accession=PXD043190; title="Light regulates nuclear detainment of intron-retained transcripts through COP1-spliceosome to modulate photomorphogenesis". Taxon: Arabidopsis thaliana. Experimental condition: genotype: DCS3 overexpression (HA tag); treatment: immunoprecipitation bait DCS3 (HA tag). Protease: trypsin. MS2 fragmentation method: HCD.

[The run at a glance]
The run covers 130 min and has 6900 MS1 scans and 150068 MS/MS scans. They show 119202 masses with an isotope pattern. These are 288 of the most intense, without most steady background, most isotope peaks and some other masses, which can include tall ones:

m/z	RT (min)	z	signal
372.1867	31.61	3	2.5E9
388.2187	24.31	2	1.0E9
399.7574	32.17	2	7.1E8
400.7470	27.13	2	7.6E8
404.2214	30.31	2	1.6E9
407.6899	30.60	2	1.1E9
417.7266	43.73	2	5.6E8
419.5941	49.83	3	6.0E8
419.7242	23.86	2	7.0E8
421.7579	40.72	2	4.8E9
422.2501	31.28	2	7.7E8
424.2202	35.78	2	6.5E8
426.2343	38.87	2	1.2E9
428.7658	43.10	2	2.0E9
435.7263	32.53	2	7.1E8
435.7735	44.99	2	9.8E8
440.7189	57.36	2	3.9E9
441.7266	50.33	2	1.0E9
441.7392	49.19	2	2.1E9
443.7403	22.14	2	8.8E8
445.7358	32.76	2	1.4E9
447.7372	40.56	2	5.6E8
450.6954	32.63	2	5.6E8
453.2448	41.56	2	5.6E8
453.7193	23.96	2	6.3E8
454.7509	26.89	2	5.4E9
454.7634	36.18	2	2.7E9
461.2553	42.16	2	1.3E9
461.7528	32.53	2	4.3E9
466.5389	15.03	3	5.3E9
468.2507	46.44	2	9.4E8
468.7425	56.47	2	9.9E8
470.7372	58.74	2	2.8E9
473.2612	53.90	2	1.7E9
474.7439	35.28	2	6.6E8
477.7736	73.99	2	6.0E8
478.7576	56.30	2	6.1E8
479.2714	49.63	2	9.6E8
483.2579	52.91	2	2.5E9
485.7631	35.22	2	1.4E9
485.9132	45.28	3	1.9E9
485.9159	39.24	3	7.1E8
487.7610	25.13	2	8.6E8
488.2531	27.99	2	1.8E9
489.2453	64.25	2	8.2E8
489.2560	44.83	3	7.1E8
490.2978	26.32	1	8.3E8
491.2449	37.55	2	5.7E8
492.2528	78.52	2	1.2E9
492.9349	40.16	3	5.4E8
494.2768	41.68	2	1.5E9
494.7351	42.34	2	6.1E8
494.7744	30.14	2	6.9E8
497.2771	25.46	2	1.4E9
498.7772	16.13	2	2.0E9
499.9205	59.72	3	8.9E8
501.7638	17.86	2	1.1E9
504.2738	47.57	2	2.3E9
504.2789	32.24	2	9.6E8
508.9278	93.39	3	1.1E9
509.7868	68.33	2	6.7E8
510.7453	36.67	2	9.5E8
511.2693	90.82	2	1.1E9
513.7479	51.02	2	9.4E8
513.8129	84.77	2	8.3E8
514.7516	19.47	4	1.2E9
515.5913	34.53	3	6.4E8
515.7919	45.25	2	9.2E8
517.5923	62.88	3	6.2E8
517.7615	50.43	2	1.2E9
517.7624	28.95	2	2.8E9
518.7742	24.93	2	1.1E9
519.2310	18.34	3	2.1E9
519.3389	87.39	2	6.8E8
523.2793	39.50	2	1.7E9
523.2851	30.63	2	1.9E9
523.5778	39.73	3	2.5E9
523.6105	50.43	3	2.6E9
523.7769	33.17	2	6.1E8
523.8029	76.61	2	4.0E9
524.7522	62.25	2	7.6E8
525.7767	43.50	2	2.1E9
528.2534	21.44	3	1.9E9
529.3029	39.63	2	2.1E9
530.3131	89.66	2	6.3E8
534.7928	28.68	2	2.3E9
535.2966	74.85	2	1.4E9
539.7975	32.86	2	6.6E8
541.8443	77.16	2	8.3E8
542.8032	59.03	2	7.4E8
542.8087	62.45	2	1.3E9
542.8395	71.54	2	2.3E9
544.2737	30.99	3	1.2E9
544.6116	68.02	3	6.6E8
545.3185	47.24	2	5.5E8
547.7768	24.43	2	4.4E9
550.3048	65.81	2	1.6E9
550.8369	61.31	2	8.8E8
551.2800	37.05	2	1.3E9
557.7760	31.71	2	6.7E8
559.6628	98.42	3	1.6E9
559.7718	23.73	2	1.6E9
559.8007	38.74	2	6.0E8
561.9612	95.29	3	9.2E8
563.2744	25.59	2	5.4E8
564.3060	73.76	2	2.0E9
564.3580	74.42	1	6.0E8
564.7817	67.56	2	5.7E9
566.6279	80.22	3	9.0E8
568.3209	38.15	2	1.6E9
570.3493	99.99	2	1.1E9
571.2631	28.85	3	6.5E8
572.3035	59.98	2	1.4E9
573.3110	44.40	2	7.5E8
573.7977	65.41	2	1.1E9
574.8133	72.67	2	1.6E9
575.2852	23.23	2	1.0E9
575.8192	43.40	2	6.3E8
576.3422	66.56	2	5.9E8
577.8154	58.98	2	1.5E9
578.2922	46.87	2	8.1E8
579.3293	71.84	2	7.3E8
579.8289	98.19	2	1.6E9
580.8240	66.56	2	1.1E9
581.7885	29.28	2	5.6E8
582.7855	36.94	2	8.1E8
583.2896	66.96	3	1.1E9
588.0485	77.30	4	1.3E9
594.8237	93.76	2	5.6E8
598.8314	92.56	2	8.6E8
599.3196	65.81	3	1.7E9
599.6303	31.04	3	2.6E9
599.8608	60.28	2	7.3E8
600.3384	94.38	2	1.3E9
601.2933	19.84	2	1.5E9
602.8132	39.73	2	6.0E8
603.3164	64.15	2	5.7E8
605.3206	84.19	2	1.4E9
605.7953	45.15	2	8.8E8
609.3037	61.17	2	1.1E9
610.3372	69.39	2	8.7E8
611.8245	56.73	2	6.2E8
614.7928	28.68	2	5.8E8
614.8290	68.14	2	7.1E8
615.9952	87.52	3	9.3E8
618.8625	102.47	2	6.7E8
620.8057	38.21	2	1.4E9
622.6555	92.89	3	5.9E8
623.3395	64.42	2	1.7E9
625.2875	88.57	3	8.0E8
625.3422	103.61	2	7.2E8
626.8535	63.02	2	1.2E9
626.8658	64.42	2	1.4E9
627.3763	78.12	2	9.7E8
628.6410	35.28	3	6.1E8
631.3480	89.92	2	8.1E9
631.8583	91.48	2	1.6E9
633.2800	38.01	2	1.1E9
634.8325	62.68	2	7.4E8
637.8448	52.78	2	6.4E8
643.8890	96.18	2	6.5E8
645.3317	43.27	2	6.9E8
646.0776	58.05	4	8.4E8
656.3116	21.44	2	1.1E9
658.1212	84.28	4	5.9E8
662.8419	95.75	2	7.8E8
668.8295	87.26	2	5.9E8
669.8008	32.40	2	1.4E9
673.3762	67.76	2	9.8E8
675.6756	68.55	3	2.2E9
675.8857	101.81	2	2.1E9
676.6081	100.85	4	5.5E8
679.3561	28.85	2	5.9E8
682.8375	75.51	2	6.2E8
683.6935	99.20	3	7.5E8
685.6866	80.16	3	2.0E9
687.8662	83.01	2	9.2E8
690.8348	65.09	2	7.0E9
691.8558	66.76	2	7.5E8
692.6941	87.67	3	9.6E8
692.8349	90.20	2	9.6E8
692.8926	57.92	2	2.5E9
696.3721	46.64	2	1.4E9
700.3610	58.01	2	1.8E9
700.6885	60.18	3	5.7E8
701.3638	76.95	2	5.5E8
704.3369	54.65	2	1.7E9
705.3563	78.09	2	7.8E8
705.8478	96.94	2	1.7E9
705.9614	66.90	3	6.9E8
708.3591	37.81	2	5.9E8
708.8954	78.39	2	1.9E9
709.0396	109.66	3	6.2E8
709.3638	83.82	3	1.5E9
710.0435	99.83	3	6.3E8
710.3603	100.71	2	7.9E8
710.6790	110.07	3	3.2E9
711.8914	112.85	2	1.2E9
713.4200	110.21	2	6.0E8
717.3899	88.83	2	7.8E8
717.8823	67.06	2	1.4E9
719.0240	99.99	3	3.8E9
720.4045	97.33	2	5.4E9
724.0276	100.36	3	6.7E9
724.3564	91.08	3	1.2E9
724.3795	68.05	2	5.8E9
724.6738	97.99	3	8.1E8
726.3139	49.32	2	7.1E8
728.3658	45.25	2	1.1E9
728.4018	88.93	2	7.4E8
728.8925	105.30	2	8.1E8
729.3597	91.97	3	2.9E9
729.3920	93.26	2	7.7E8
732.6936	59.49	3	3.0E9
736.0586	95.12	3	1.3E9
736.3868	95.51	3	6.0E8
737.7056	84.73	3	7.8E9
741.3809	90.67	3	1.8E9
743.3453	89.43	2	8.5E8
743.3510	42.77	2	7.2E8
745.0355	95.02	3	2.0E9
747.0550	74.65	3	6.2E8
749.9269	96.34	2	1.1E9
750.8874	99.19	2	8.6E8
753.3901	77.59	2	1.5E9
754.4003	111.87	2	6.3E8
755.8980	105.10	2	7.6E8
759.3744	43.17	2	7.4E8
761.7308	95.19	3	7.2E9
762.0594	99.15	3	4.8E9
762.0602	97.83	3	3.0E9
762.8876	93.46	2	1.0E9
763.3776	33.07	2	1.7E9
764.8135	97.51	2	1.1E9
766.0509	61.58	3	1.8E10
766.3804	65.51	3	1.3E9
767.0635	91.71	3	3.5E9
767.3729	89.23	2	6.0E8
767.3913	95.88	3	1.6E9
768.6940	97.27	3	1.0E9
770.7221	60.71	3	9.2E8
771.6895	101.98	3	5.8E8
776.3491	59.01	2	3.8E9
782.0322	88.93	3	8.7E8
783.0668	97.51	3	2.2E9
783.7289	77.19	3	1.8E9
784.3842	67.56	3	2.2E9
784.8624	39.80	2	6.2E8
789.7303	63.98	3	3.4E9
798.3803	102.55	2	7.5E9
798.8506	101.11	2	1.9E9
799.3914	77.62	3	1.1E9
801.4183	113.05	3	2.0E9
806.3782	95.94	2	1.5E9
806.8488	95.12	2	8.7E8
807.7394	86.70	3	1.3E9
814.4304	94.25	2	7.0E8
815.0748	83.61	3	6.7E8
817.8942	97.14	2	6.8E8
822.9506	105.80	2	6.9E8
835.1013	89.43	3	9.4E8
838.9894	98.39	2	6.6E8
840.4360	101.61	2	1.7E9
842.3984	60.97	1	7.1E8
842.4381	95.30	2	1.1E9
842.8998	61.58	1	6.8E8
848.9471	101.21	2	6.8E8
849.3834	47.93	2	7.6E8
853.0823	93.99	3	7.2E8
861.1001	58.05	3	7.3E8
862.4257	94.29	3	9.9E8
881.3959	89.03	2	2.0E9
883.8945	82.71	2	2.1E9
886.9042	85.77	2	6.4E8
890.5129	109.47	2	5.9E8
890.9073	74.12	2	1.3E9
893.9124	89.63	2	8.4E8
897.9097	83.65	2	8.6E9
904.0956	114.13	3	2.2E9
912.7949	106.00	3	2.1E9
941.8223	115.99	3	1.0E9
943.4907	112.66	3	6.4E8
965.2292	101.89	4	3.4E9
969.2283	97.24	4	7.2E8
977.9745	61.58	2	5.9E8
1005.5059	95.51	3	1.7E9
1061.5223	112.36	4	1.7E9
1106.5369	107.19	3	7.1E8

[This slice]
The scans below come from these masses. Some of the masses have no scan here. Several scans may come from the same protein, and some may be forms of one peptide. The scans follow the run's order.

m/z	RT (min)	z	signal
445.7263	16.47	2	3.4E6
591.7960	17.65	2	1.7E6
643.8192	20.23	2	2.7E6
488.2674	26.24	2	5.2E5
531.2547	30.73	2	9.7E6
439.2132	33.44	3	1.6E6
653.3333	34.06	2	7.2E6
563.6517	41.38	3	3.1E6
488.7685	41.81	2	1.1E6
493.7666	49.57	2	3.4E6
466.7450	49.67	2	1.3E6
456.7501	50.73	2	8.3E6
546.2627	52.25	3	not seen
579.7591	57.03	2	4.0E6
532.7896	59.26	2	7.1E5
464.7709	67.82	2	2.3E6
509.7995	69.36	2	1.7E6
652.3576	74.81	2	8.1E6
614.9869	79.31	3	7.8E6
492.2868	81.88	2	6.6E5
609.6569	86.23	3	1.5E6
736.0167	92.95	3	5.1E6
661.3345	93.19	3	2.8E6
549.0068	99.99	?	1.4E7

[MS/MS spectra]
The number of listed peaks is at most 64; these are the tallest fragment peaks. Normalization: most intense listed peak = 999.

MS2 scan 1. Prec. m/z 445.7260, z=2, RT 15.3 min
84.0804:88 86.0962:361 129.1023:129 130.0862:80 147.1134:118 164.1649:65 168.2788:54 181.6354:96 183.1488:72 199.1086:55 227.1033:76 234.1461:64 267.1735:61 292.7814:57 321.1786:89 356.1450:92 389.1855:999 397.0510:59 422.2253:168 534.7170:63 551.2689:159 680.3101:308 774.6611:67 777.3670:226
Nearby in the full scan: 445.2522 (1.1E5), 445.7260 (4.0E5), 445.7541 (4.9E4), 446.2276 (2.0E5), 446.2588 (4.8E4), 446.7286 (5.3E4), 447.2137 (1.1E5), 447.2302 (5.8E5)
Top hit: LPEETSSK, 99%
Protein: Myosin-17 (XI-K, F4K5J1)
Peak assignments: {"147.1134": "y1", "234.1461": "y2", "321.1786": "y3", "422.2253": "y4", "551.2689": "y5", "680.3101": "y6", "777.3670": "y7", "389.1855": "y7^2", "129.1023": "y1-H2O", "130.0862": "y1-NH3", "183.1488": "a2", "199.1086": "internal PE-CO", "227.1033": "internal PE", "356.1450": "internal PEE", "84.0804": "immonium K-NH3", "86.0962": "immonium L/I"}

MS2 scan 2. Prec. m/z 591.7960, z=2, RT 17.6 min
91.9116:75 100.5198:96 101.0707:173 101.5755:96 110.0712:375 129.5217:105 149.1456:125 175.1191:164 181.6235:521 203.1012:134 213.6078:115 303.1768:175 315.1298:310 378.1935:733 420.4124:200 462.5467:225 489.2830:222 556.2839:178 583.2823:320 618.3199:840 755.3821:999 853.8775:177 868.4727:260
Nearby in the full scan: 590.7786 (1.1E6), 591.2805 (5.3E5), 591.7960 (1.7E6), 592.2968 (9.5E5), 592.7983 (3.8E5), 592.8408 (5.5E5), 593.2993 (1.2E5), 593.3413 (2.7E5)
Top hit: ADQLHESVQR, 99%
Protein: Myosin-17 (XI-K, F4K5J1)
Peak assignments: {"175.1191": "y1", "303.1768": "y2", "489.2830": "y4", "618.3199": "y5", "755.3821": "y6", "378.1935": "y6^2", "868.4727": "y7", "556.2839": "y9^2", "315.1298": "b3", "583.2823": "parent-NH3^2", "101.0707": "immonium Q", "110.0712": "immonium H"}

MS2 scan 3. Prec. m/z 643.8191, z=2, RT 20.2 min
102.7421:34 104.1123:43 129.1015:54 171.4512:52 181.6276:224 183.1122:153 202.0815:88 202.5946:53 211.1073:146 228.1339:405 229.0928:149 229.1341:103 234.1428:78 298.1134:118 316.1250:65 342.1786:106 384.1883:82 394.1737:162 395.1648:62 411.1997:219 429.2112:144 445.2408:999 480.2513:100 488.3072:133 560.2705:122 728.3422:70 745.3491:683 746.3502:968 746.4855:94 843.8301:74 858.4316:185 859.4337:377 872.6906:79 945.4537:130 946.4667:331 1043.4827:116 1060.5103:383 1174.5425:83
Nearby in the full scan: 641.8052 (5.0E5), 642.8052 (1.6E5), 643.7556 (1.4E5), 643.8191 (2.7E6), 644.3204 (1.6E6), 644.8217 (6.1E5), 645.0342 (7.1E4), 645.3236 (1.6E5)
Top hit: INNSIGQDPNSK, 99%
Protein: Myosin-17 (XI-K, F4K5J1) (or a close relative)
Peak assignments: {"234.1428": "y2", "445.2408": "y4", "560.2705": "y5", "745.3491": "y7", "858.4316": "y8", "945.4537": "y9", "228.1339": "b2", "342.1786": "b3", "429.2112": "b4", "129.1015": "y1-H2O", "211.1073": "b2-NH3", "411.1997": "b4-H2O", "202.0815": "internal NS", "229.0928": "internal NN", "298.1134": "internal NNS-H2O", "316.1250": "internal NNS"}

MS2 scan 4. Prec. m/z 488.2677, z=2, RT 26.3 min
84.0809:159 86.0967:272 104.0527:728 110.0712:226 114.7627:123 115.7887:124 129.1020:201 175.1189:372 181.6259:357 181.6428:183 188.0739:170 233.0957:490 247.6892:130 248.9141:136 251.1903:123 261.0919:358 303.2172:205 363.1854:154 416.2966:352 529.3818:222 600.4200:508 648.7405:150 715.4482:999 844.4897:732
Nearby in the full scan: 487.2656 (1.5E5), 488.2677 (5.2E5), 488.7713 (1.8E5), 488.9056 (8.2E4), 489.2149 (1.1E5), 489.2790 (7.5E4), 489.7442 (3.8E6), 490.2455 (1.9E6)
Top hit: MEDALIKR, 99%
Protein: Myosin-17 (XI-K, F4K5J1)
Peak assignments: {"175.1189": "y1", "303.2172": "y2", "416.2966": "y3", "529.3818": "y4", "600.4200": "y5", "715.4482": "y6", "844.4897": "y7", "261.0919": "b2", "233.0957": "a2", "84.0809": "immonium K-NH3", "86.0967": "immonium L/I", "104.0527": "immonium M"}

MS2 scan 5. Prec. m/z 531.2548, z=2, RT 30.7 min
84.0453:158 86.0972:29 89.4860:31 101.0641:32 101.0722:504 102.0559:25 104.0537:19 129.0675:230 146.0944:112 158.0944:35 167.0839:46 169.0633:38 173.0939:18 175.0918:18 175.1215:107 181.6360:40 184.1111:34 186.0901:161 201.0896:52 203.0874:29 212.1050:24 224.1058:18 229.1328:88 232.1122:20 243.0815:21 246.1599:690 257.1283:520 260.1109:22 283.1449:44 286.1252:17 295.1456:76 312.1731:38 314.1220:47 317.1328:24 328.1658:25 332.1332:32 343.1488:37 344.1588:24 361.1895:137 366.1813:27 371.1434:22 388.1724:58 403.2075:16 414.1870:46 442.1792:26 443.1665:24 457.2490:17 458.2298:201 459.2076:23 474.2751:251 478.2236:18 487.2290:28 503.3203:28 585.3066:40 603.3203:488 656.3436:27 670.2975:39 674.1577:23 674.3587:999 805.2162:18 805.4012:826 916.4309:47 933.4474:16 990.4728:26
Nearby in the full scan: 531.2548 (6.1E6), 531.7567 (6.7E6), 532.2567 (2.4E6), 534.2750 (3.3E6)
Top hit: AGQMAELDAR, 99%
Protein: Myosin-17 (XI-K, F4K5J1) (or a close relative)
Peak assignments: {"175.1215": "y1", "246.1599": "y2", "361.1895": "y3", "474.2751": "y4", "603.3203": "y5", "674.3587": "y6", "805.4012": "y7", "403.2075": "y7^2", "933.4474": "y8", "990.4728": "y9", "129.0675": "b2", "257.1283": "b3", "388.1724": "b4", "459.2076": "b5", "158.0944": "y1-NH3", "344.1588": "y3-NH3", "457.2490": "y4-NH3", "585.3066": "y5-H2O", "656.3436": "y6-H2O", "916.4309": "y8-NH3", "458.2298": "y8-H2O^2", "487.2290": "y9-NH3^2", "371.1434": "b4-NH3", "442.1792": "b5-NH3", "101.0722": "a2", "229.1328": "a3", "173.0939": "internal AE-CO", "175.0918": "internal MA-CO", "186.0901": "internal GQ", "201.0896": "internal AE", "203.0874": "internal MA", "260.1109": "internal QM", "314.1220": "internal MAE-H2O", "317.1328": "internal GQM", "332.1332": "internal MAE", "84.0453": "immonium E-H2O", "86.0972": "immonium L/I", "102.0559": "immonium E", "104.0537": "immonium M"}

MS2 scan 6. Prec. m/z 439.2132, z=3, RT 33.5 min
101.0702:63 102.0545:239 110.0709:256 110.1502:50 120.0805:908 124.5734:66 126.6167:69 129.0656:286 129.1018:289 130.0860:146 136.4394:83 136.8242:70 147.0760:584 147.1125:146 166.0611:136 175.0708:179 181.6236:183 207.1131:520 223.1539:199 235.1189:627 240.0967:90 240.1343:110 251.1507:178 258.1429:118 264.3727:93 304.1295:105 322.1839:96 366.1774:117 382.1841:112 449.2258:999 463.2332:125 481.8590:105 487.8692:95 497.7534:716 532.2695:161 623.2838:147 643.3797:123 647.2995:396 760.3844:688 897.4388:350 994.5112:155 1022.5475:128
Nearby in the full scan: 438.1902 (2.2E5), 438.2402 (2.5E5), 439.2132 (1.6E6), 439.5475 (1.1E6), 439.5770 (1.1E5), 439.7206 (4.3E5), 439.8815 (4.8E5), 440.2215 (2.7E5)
Top hit: SSFPHIDEQQK, 99%
Protein: Protein PAT1 homolog (PAT1, Q0WPK4)
Peak assignments: {"147.1125": "y1", "532.2695": "y4", "647.2995": "y5", "760.3844": "y6", "897.4388": "y7", "449.2258": "y7^2", "994.5112": "y8", "497.7534": "y8^2", "175.0708": "b2", "129.1018": "y1-H2O", "130.0860": "y1-NH3", "258.1429": "y2-NH3", "304.1295": "b3-H2O", "147.0760": "a2", "223.1539": "internal HI-CO", "235.1189": "internal PH", "251.1507": "internal HI", "366.1774": "internal HID", "382.1841": "internal FPH", "463.2332": "internal PHID", "101.0702": "immonium Q", "102.0545": "immonium E", "110.0709": "immonium H", "120.0805": "immonium F"}

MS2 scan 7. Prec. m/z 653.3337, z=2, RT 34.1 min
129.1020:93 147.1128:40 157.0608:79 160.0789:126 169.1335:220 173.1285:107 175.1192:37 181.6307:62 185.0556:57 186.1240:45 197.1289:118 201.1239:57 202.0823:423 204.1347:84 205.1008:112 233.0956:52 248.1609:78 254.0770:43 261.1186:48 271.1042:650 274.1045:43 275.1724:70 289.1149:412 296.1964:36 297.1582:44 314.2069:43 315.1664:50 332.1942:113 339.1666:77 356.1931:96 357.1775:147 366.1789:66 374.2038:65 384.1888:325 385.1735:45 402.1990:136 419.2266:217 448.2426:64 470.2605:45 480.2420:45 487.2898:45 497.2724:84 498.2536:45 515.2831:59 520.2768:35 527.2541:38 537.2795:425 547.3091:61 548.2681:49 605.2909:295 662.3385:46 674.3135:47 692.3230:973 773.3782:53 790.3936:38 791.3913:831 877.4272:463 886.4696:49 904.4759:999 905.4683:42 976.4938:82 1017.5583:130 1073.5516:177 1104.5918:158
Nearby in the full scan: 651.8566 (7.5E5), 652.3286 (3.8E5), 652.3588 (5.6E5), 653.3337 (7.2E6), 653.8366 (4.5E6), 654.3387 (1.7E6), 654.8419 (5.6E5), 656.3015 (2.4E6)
Top hit: SNSILVSGESGAGK, 99%
Protein: Myosin-17 (XI-K, F4K5J1) (or a close relative)
Peak assignments: {"147.1128": "y1", "204.1347": "y2", "275.1724": "y3", "332.1942": "y4", "419.2266": "y5", "548.2681": "y6", "605.2909": "y7", "692.3230": "y8", "791.3913": "y9", "904.4759": "y10", "1017.5583": "y11", "1104.5918": "y12", "202.0823": "b2", "289.1149": "b3", "402.1990": "b4", "515.2831": "b5", "129.1020": "y1-H2O", "186.1240": "y2-H2O", "315.1664": "y4-NH3", "674.3135": "y8-H2O", "773.3782": "y9-H2O", "886.4696": "y10-H2O", "185.0556": "b2-NH3", "271.1042": "b3-H2O", "384.1888": "b4-H2O", "385.1735": "b4-NH3", "497.2724": "b5-H2O", "498.2536": "b5-NH3", "261.1186": "a3", "374.2038": "a4", "487.2898": "a5", "173.1285": "internal SI-CO", "201.1239": "internal SI", "274.1045": "internal SGE", "296.1964": "internal SIL-H2O", "314.2069": "internal SIL"}

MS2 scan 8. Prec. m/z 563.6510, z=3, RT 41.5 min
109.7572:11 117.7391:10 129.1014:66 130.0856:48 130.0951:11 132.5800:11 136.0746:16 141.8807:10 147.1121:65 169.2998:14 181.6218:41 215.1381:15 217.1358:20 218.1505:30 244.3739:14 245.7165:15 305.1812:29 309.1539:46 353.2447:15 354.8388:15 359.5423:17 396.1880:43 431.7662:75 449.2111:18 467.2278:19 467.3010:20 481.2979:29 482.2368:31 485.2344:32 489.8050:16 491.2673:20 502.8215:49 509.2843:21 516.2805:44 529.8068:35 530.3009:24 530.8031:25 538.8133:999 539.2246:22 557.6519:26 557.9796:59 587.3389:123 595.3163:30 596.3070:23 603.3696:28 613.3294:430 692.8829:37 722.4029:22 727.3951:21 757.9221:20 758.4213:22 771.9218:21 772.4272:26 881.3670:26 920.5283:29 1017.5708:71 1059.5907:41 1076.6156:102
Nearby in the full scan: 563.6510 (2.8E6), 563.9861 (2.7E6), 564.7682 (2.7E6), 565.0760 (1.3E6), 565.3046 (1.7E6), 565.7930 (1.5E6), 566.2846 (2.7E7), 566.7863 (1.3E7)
Top hit: RPRPLLEVDPPNSAK, 99%
Protein: Protein PAT1 homolog (PAT1, Q0WPK4)
Peak assignments: {"147.1121": "y1", "218.1505": "y2", "305.1812": "y3", "516.2805": "y5", "613.3294": "y6", "431.7662": "b7^2", "481.2979": "b8^2", "1076.6156": "b9", "538.8133": "b9^2", "587.3389": "b10^2", "692.8829": "b12^2", "771.9218": "b14^2", "129.1014": "y1-H2O", "130.0856": "y1-NH3", "595.3163": "y6-H2O", "596.3070": "y6-NH3", "757.9221": "y14-H2O^2", "603.3696": "b5-NH3", "1059.5907": "b9-NH3", "529.8068": "b9-H2O^2", "530.3009": "b9-NH3^2", "727.3951": "b13-H2O^2", "557.6519": "parent-H2O^3", "557.9796": "parent-NH3^3", "309.1539": "internal PPN", "396.1880": "internal PPNS", "530.8031": "b9-NH3^2 iso1", "758.4213": "y14-H2O^2 iso1", "772.4272": "b14^2 iso1"}

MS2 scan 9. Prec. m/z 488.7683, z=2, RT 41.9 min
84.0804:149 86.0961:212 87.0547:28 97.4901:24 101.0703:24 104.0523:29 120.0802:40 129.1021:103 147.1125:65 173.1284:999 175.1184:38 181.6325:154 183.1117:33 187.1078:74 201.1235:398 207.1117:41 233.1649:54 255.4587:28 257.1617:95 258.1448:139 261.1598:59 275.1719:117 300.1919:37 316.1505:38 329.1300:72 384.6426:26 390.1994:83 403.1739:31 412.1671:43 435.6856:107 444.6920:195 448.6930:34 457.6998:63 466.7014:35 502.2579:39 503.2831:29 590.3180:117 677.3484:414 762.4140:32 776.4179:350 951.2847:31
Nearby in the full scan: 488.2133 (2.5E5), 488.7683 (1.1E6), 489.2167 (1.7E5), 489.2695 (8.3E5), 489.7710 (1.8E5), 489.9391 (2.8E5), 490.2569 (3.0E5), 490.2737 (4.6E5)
Top hit: SLVSSLDQK, 99%
Protein: Myosin-14 (XI-H, F4JM19)
Peak assignments: {"147.1125": "y1", "275.1719": "y2", "390.1994": "y3", "503.2831": "y4", "590.3180": "y5", "677.3484": "y6", "776.4179": "y7", "201.1235": "b2", "300.1919": "b3", "129.1021": "y1-H2O", "257.1617": "y2-H2O", "258.1448": "y2-NH3", "183.1117": "b2-H2O", "173.1284": "a2", "187.1078": "internal VS", "316.1505": "internal SLD", "84.0804": "immonium K-NH3", "86.0961": "immonium L/I", "101.0703": "immonium Q"}

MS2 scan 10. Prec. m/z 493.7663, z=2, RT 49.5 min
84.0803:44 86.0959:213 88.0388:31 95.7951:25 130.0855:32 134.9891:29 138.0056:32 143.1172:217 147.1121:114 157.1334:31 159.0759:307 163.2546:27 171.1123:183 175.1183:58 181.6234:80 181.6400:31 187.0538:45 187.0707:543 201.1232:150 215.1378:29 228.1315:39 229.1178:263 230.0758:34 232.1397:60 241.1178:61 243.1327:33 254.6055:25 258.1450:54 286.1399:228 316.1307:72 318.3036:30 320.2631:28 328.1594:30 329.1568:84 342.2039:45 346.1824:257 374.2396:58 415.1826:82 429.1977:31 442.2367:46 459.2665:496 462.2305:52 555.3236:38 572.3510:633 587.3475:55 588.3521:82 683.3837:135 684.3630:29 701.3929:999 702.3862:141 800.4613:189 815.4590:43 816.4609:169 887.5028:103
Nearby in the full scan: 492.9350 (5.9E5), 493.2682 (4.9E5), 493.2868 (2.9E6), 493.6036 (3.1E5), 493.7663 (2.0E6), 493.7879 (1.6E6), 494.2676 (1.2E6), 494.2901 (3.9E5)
Top hit: DAVELINGR, 99%
Protein: Nicotinate-nucleotide pyrophosphorylase [carboxylating], chloroplastic (QPT, Q9ZU32)
Peak assignments: {"175.1183": "y1", "232.1397": "y2", "346.1824": "y3", "459.2665": "y4", "572.3510": "y5", "701.3929": "y6", "800.4613": "y7", "187.0707": "b2", "286.1399": "b3", "415.1826": "b4", "329.1568": "y3-NH3", "442.2367": "y4-NH3", "555.3236": "y5-NH3", "683.3837": "y6-H2O", "684.3630": "y6-NH3", "88.0388": "a1", "159.0759": "a2", "258.1450": "a3", "143.1172": "internal AV-CO", "171.1123": "internal AV", "201.1232": "internal VE-CO", "215.1378": "internal EL-CO", "228.1315": "internal IN", "229.1178": "internal VE", "243.1327": "internal EL", "342.2039": "internal VEL", "86.0959": "immonium L/I"}

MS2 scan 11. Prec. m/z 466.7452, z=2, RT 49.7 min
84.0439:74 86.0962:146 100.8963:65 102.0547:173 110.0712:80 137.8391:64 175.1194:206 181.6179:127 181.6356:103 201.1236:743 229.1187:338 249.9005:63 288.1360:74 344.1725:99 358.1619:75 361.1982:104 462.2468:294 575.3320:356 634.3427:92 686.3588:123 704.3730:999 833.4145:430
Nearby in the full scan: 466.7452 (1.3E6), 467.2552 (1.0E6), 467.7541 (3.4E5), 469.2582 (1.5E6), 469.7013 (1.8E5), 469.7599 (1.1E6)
Top hit: VEELTWR, 99%
Protein: Myosin-17 (XI-K, F4K5J1) (or a close relative)
Peak assignments: {"175.1194": "y1", "361.1982": "y2", "462.2468": "y3", "575.3320": "y4", "704.3730": "y5", "833.4145": "y6", "229.1187": "b2", "358.1619": "b3", "344.1725": "y2-NH3", "686.3588": "y5-H2O", "201.1236": "a2", "288.1360": "internal TW", "84.0439": "immonium E-H2O", "86.0962": "immonium L/I", "102.0547": "immonium E"}

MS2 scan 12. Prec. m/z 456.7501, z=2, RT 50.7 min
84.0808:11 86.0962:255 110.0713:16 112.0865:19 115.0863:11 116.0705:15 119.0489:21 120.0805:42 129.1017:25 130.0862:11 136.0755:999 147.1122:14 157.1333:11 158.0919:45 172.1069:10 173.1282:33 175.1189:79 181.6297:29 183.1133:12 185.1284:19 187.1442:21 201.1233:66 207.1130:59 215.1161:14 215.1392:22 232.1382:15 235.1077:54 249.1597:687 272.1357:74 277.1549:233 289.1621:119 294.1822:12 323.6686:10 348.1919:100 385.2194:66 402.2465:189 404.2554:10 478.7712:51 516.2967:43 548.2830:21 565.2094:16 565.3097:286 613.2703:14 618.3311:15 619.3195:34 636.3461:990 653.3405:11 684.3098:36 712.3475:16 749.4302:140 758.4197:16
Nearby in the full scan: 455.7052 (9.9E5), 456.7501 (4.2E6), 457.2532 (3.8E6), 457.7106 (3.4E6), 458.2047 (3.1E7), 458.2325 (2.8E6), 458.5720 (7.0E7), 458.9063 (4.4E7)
Top hit: YLAYLGGR, 99%
Protein: Myosin-17 (XI-K, F4K5J1) (or a close relative)
Peak assignments: {"175.1189": "y1", "232.1382": "y2", "289.1621": "y3", "402.2465": "y4", "565.3097": "y5", "636.3461": "y6", "749.4302": "y7", "277.1549": "b2", "348.1919": "b3", "158.0919": "y1-NH3", "215.1161": "y2-NH3", "272.1357": "y3-NH3", "385.2194": "y4-NH3", "548.2830": "y5-NH3", "619.3195": "y6-NH3", "249.1597": "a2", "157.1333": "internal LA-CO", "185.1284": "internal LA", "207.1130": "internal AY-CO", "235.1077": "internal AY", "86.0962": "immonium L/I", "112.0865": "immonium R-NH3", "136.0755": "immonium Y"}

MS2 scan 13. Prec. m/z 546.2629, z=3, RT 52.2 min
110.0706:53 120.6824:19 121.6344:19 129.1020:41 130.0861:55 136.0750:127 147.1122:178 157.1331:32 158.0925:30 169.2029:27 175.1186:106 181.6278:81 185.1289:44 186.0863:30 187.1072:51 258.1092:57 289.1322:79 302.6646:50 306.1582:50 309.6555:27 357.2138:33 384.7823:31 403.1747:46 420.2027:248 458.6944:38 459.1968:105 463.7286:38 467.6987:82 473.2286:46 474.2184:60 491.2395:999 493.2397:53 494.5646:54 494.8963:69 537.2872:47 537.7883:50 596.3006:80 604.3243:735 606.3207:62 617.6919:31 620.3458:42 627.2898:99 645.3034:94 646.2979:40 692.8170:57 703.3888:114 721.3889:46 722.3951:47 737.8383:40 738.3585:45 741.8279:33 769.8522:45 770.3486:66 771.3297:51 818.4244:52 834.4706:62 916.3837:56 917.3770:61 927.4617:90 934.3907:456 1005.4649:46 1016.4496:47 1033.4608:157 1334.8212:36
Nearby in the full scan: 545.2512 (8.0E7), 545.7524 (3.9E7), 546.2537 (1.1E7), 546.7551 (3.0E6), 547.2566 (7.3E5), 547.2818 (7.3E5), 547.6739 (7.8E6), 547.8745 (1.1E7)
Top hit: YGTHSVSSDVIANMR, 99%
Protein: Myosin-17 (XI-K, F4K5J1)
Peak assignments: {"175.1186": "y1", "306.1582": "y2", "420.2027": "y3", "491.2395": "y4", "604.3243": "y5", "302.6646": "y5^2", "703.3888": "y6", "818.4244": "y7", "459.1968": "b4", "645.3034": "b6", "934.3907": "b9", "467.6987": "b9^2", "1033.4608": "b10", "158.0925": "y1-NH3", "289.1322": "y2-NH3", "403.1747": "y3-NH3", "473.2286": "y4-H2O", "474.2184": "y4-NH3", "627.2898": "b6-H2O", "916.3837": "b9-H2O", "458.6944": "b9-H2O^2", "1005.4649": "a10", "157.1331": "internal IA-CO", "185.1289": "internal IA", "186.0863": "internal AN", "187.1072": "internal SV", "110.0706": "immonium H", "136.0750": "immonium Y"}

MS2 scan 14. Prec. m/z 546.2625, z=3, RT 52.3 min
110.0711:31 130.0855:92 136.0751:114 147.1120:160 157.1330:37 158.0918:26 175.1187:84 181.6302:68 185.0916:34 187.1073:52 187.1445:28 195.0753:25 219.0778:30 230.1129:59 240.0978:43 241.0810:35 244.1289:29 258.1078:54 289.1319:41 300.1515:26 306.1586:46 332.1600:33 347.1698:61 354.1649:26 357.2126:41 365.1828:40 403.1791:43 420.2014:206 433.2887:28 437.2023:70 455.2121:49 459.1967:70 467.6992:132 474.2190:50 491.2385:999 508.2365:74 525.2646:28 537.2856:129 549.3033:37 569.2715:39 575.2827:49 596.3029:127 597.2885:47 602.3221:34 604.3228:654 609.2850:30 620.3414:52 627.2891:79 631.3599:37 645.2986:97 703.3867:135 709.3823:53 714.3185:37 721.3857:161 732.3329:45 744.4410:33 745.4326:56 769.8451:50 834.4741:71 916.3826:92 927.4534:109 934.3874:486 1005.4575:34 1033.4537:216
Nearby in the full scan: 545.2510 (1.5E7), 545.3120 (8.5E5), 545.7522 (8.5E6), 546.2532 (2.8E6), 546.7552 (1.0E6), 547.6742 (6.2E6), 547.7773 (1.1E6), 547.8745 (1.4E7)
The same precursor as scan 13 and at about the same time. The peaks in common include scan 13's b9^2, b10, y1, y2, y3, y4, y5 and y6.
Top hit: YGTHSVSSDVIANMR, 99%
Protein: Myosin-17 (XI-K, F4K5J1)
Peak assignments: {"175.1187": "y1", "306.1586": "y2", "420.2014": "y3", "491.2385": "y4", "604.3228": "y5", "703.3867": "y6", "459.1967": "b4", "645.2986": "b6", "732.3329": "b7", "934.3874": "b9", "467.6992": "b9^2", "1033.4537": "b10", "158.0918": "y1-NH3", "289.1319": "y2-NH3", "403.1791": "y3-NH3", "627.2891": "b6-H2O", "714.3185": "b7-H2O", "916.3826": "b9-H2O", "1005.4575": "a10", "187.1073": "internal SV", "110.0711": "immonium H", "136.0751": "immonium Y"}

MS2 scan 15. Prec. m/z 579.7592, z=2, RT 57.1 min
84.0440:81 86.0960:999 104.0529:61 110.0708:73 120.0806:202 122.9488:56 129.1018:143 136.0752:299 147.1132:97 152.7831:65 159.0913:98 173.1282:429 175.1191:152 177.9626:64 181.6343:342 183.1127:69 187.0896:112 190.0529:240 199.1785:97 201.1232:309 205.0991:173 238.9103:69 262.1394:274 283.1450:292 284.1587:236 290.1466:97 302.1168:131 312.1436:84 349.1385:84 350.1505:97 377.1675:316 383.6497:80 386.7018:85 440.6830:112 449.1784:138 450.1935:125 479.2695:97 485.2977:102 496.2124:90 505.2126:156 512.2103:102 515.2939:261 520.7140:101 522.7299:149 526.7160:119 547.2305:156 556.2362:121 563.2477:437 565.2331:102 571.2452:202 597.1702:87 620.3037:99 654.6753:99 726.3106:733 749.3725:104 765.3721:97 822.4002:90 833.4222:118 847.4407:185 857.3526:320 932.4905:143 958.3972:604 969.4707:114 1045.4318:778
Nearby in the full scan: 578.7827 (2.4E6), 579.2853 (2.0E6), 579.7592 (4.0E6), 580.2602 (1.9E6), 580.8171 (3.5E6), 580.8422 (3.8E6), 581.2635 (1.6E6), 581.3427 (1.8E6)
Top hit: ISTMYWDDK, 99%
Protein: Myosin-17 (XI-K, F4K5J1) (or a close relative)
Peak assignments: {"147.1132": "y1", "262.1394": "y2", "377.1675": "y3", "563.2477": "y4", "726.3106": "y5", "857.3526": "y6", "958.3972": "y7", "1045.4318": "y8", "201.1232": "b2", "129.1018": "y1-H2O", "183.1127": "b2-H2O", "284.1587": "b3-H2O", "173.1282": "a2", "571.2452": "parent-NH3^2", "302.1168": "internal WD", "350.1505": "internal YW", "86.0960": "immonium L/I", "104.0529": "immonium M", "136.0752": "immonium Y", "159.0913": "immonium W"}

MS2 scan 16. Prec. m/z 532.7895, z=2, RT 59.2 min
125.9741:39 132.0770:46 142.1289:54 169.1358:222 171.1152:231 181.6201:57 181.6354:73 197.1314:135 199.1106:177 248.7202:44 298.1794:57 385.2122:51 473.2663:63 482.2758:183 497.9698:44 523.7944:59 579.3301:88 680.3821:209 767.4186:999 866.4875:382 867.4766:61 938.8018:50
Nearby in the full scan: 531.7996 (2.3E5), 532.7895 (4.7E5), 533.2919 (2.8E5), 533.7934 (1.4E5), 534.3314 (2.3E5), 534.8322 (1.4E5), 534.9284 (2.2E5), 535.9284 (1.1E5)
Top hit: TPVSTSLFGR, 99%
Protein: Myosin-14 (XI-H, F4JM19)
Peak assignments: {"579.3301": "y5", "680.3821": "y6", "767.4186": "y7", "866.4875": "y8", "482.2758": "y9^2", "199.1106": "b2", "298.1794": "b3", "385.2122": "b4", "473.2663": "y9-H2O^2", "171.1152": "a2", "523.7944": "parent-H2O^2", "169.1358": "internal PV-CO", "197.1314": "internal PV"}

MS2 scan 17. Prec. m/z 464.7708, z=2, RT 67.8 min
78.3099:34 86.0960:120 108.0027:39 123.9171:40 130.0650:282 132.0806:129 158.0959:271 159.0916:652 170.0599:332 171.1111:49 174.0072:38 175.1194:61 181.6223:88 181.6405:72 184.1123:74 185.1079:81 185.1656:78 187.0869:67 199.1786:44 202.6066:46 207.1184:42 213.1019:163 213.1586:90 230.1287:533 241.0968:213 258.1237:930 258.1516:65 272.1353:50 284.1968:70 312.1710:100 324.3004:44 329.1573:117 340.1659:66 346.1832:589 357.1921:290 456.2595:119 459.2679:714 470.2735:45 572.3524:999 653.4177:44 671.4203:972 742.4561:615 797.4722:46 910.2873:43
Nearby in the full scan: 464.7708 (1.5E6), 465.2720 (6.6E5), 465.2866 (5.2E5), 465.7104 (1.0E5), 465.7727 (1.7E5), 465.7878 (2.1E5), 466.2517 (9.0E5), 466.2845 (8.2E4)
Top hit: WAVLIGGGR, 99%
Protein: Nicotinate-nucleotide pyrophosphorylase [carboxylating], chloroplastic (QPT, Q9ZU32)
Peak assignments: {"175.1194": "y1", "346.1832": "y4", "459.2679": "y5", "572.3524": "y6", "671.4203": "y7", "742.4561": "y8", "258.1237": "b2", "357.1921": "b3", "470.2735": "b4", "272.1353": "y3-NH3", "329.1573": "y4-NH3", "230.1287": "a2", "456.2595": "parent-NH3^2", "171.1111": "internal AV", "185.1656": "internal VL-CO", "213.1586": "internal VL", "284.1968": "internal AVL", "86.0960": "immonium L/I", "159.0916": "immonium W"}

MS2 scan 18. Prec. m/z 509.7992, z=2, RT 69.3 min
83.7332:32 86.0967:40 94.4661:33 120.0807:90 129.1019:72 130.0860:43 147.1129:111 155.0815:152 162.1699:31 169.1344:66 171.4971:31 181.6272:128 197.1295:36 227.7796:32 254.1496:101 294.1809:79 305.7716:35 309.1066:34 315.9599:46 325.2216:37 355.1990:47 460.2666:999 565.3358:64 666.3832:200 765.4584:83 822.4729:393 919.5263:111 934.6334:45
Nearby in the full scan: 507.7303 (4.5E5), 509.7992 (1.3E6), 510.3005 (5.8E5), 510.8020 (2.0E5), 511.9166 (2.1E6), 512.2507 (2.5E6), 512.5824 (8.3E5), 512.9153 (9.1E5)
Top hit: VPGVTASLFK, 99%
Protein: Aspartyl protease family protein 2 (APF2, Q9LNJ3)
Peak assignments: {"147.1129": "y1", "294.1809": "y2", "565.3358": "y5", "666.3832": "y6", "765.4584": "y7", "822.4729": "y8", "919.5263": "y9", "460.2666": "y9^2", "197.1295": "b2", "254.1496": "b3", "129.1019": "y1-H2O", "130.0860": "y1-NH3", "169.1344": "a2", "155.0815": "internal PG", "355.1990": "internal PGVT", "86.0967": "immonium L/I", "120.0807": "immonium F"}

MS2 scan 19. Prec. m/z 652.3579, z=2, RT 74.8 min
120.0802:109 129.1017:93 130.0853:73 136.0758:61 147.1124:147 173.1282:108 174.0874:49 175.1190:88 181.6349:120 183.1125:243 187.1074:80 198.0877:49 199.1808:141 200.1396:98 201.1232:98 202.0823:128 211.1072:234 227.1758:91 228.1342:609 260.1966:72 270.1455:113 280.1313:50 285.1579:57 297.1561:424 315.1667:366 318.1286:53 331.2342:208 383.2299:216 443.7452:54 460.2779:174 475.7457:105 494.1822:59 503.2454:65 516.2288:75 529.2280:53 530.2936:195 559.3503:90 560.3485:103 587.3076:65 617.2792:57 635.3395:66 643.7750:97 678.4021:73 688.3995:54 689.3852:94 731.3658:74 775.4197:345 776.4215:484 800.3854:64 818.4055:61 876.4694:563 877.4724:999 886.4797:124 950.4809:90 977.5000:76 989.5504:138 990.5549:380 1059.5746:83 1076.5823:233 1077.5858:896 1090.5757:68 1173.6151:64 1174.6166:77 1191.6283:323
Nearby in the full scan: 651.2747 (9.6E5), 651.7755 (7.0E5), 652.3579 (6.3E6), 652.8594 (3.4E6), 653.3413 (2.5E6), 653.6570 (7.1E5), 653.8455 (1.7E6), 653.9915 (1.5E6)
Top hit: INSLTSEVEALK, 99%
Protein: Myosin-17 (XI-K, F4K5J1)
Peak assignments: {"147.1124": "y1", "260.1966": "y2", "331.2342": "y3", "460.2779": "y4", "559.3503": "y5", "775.4197": "y7", "876.4694": "y8", "989.5504": "y9", "1076.5823": "y10", "228.1342": "b2", "315.1667": "b3", "129.1017": "y1-H2O", "130.0853": "y1-NH3", "587.3076": "y11-NH3^2", "211.1072": "b2-NH3", "297.1561": "b3-H2O", "200.1396": "a2", "318.1286": "internal TSE"}

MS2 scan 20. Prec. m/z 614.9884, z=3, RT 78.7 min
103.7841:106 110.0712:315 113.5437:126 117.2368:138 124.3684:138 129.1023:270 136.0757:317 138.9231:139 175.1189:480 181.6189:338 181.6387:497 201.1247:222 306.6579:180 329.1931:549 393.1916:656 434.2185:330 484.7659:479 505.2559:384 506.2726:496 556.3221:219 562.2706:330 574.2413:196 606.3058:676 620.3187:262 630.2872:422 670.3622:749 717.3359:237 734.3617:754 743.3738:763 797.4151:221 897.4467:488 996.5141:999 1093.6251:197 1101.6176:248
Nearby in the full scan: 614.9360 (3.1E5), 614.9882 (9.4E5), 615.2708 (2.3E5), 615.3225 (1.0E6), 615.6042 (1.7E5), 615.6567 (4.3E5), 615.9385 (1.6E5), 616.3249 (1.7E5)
Top hit: LSYLHEPGVLNNLAM[Oxidation]R, 99%
Protein: Myosin-17 (XI-K, F4K5J1)
Peak assignments: {"175.1189": "y1", "393.1916": "y3", "506.2726": "y4", "620.3187": "y5", "734.3617": "y6", "201.1247": "b2", "743.3738": "b6", "897.4467": "b8", "996.5141": "b9", "329.1931": "y3-CH4SO", "556.3221": "y5-CH4SO", "670.3622": "y6-CH4SO", "717.3359": "y6-NH3", "110.0712": "immonium H", "136.0757": "immonium Y"}

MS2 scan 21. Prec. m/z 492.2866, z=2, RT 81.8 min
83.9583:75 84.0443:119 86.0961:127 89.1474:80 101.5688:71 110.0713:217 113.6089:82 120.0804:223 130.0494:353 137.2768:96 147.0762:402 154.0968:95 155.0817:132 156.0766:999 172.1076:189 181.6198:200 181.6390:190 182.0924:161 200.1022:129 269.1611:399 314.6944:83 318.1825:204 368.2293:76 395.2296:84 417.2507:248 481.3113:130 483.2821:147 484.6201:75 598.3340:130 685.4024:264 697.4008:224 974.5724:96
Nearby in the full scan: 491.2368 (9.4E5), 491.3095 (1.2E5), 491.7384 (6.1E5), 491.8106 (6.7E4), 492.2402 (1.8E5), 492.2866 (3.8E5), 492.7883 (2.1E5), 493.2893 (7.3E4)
Top hit: QAVGFLVIH, 99%
Protein: Myosin-17 (XI-K, F4K5J1) (or a close relative)
Peak assignments: {"156.0766": "y1", "269.1611": "y2", "368.2293": "y3", "481.3113": "y4", "314.6944": "y5^2", "685.4024": "y6", "200.1022": "b2", "182.0924": "b2-H2O", "598.3340": "b6-H2O", "697.4008": "b7-H2O", "172.1076": "a2", "483.2821": "parent-H2O^2", "318.1825": "internal GFL", "417.2507": "internal VGFL", "84.0443": "immonium Q-NH3", "86.0961": "immonium L/I", "110.0713": "immonium H", "120.0804": "immonium F"}

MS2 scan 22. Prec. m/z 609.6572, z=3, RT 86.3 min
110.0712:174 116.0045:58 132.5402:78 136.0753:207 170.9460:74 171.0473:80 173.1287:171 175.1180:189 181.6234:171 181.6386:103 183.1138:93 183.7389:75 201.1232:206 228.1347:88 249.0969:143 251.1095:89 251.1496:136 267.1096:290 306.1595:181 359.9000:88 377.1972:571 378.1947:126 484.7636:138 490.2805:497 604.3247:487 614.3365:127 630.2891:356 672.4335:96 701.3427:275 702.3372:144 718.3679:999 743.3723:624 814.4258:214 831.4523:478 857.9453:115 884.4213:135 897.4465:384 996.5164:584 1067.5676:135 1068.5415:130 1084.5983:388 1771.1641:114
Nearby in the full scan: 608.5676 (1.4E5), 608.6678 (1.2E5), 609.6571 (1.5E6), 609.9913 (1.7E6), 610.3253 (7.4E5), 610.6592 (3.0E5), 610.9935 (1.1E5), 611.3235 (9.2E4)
Compared with scan 20, the neutral mass is about 15.99 Da lighter. Recurring here: that scan's b2, b6, b8, b9 and y1. Shifted by that mass: that scan's y3 to 377.1972, y4 to 490.2805, y5 to 604.3247, y6 to 718.3679.
Top hit: LSYLHEPGVLNNLAMR, 99%
Protein: Myosin-17 (XI-K, F4K5J1)
Peak assignments: {"175.1180": "y1", "306.1595": "y2", "377.1972": "y3", "490.2805": "y4", "604.3247": "y5", "718.3679": "y6", "831.4523": "y7", "1084.5983": "y10", "201.1232": "b2", "614.3365": "b5", "743.3723": "b6", "897.4465": "b8", "996.5164": "b9", "701.3427": "y6-NH3", "814.4258": "y7-NH3", "1067.5676": "y10-NH3", "183.1138": "b2-H2O", "173.1287": "a2", "228.1347": "internal LN", "249.0969": "internal HE-H2O", "251.1496": "internal LH", "267.1096": "internal HE", "110.0712": "immonium H", "136.0753": "immonium Y"}

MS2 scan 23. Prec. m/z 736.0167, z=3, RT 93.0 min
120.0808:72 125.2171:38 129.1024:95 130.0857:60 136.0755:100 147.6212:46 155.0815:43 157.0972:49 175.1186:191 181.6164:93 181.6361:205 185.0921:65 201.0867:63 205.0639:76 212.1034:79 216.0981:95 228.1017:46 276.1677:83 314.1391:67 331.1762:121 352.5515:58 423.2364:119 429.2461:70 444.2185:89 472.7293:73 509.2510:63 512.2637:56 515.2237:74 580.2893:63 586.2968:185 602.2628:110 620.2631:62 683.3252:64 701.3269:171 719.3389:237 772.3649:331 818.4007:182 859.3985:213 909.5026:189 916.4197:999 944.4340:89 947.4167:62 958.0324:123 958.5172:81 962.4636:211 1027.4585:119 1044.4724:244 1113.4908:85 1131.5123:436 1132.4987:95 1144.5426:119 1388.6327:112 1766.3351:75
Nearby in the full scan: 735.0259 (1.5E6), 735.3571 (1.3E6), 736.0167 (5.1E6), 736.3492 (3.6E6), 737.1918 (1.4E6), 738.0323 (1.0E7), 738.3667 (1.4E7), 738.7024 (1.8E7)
Top hit: PGGFSSSVVSGLSQGSGEYFTR, 99%
Protein: Aspartyl protease family protein 2 (APF2, Q9LNJ3)
Peak assignments: {"175.1186": "y1", "276.1677": "y2", "423.2364": "y3", "586.2968": "y4", "772.3649": "y6", "859.3985": "y7", "916.4197": "y8", "1044.4724": "y9", "1131.5123": "y10", "1388.6327": "y13", "155.0815": "b2", "212.1034": "b3", "620.2631": "b7", "719.3389": "b8", "818.4007": "b9", "962.4636": "b11", "1027.4585": "y9-NH3", "1113.4908": "y10-H2O", "515.2237": "b6-H2O", "602.2628": "b7-H2O", "701.3269": "b8-H2O", "944.4340": "b11-H2O", "216.0981": "internal SQ", "120.0808": "immonium F", "136.0755": "immonium Y"}

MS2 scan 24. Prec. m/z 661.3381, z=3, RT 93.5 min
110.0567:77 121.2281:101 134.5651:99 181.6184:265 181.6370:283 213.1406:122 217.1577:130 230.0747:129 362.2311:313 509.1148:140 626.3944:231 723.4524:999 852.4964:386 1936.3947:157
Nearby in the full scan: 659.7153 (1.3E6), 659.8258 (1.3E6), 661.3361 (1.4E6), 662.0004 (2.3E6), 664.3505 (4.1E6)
Top hit: SMQQVDVNDIEPPQLIR, 60%
Protein: Myosin-17 (XI-K, F4K5J1), if the peptide is right
Peak assignments: {"626.3944": "y5", "723.4524": "y6", "362.2311": "y6^2", "852.4964": "y7"}

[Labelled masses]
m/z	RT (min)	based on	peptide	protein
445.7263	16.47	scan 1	LPEETSSK	XI-K
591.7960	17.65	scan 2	ADQLHESVQR	XI-K
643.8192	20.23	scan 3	INNSIGQDPNSK	XI-K (or a close relative)
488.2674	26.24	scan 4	MEDALIKR	XI-K
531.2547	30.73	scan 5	AGQMAELDAR	XI-K (or a close relative)
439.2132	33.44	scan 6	SSFPHIDEQQK	PAT1
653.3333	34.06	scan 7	SNSILVSGESGAGK	XI-K (or a close relative)
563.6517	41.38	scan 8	RPRPLLEVDPPNSAK	PAT1
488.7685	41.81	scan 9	SLVSSLDQK	XI-H
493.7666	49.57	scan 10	DAVELINGR	QPT
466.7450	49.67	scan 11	VEELTWR	XI-K (or a close relative)
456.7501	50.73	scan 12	YLAYLGGR	XI-K (or a close relative)
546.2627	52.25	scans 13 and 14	YGTHSVSSDVIANMR	XI-K
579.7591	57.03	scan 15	ISTMYWDDK	XI-K (or a close relative)
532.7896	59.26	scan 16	TPVSTSLFGR	XI-H
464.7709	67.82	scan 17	WAVLIGGGR	QPT
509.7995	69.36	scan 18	VPGVTASLFK	APF2
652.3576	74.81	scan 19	INSLTSEVEALK	XI-K
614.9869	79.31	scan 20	LSYLHEPGVLNNLAM[Oxidation]R	XI-K
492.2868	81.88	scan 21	QAVGFLVIH	XI-K (or a close relative)
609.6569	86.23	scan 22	LSYLHEPGVLNNLAMR	XI-K
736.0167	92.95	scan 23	PGGFSSSVVSGLSQGSGEYFTR	APF2
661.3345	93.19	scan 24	SMQQVDVNDIEPPQLIR (uncertain)	XI-K, if the peptide is right
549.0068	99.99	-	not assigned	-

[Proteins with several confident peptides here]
- Scans 1, 2, 3, 4, 5, 7, 11, 12, 13, 14, 15, 19, 20, 21 and 22: 13 peptides of Myosin-17 (XI-K, F4K5J1). These scans cover residues 70-85, 149-162, 172-179, 368-375, 416-427, 592-599, 721-730, 898-904, 975-986, 1024-1033, 1408-1416 and 1442-1465 of its 1531 residues. 7 of the peptides could also come from a close relative. Scan 24 may belong here too.
- Scans 6 and 8: 2 peptides of Protein PAT1 homolog (PAT1, Q0WPK4). These scans cover residues 474-488 and 761-771 of its 793 residues.
- Scans 9 and 16: 2 peptides of Myosin-14 (XI-H, F4JM19). These scans cover residues 990-998 and 1205-1214 of its 1516 residues.
- Scans 10 and 17: 2 peptides of Nicotinate-nucleotide pyrophosphorylase [carboxylating], chloroplastic (QPT, Q9ZU32). These scans cover residues 183-191 and 282-290 of its 348 residues.
- Scans 18 and 23: 2 peptides of Aspartyl protease family protein 2 (APF2, Q9LNJ3). These scans cover residues 124-145 and 344-353 of its 485 residues.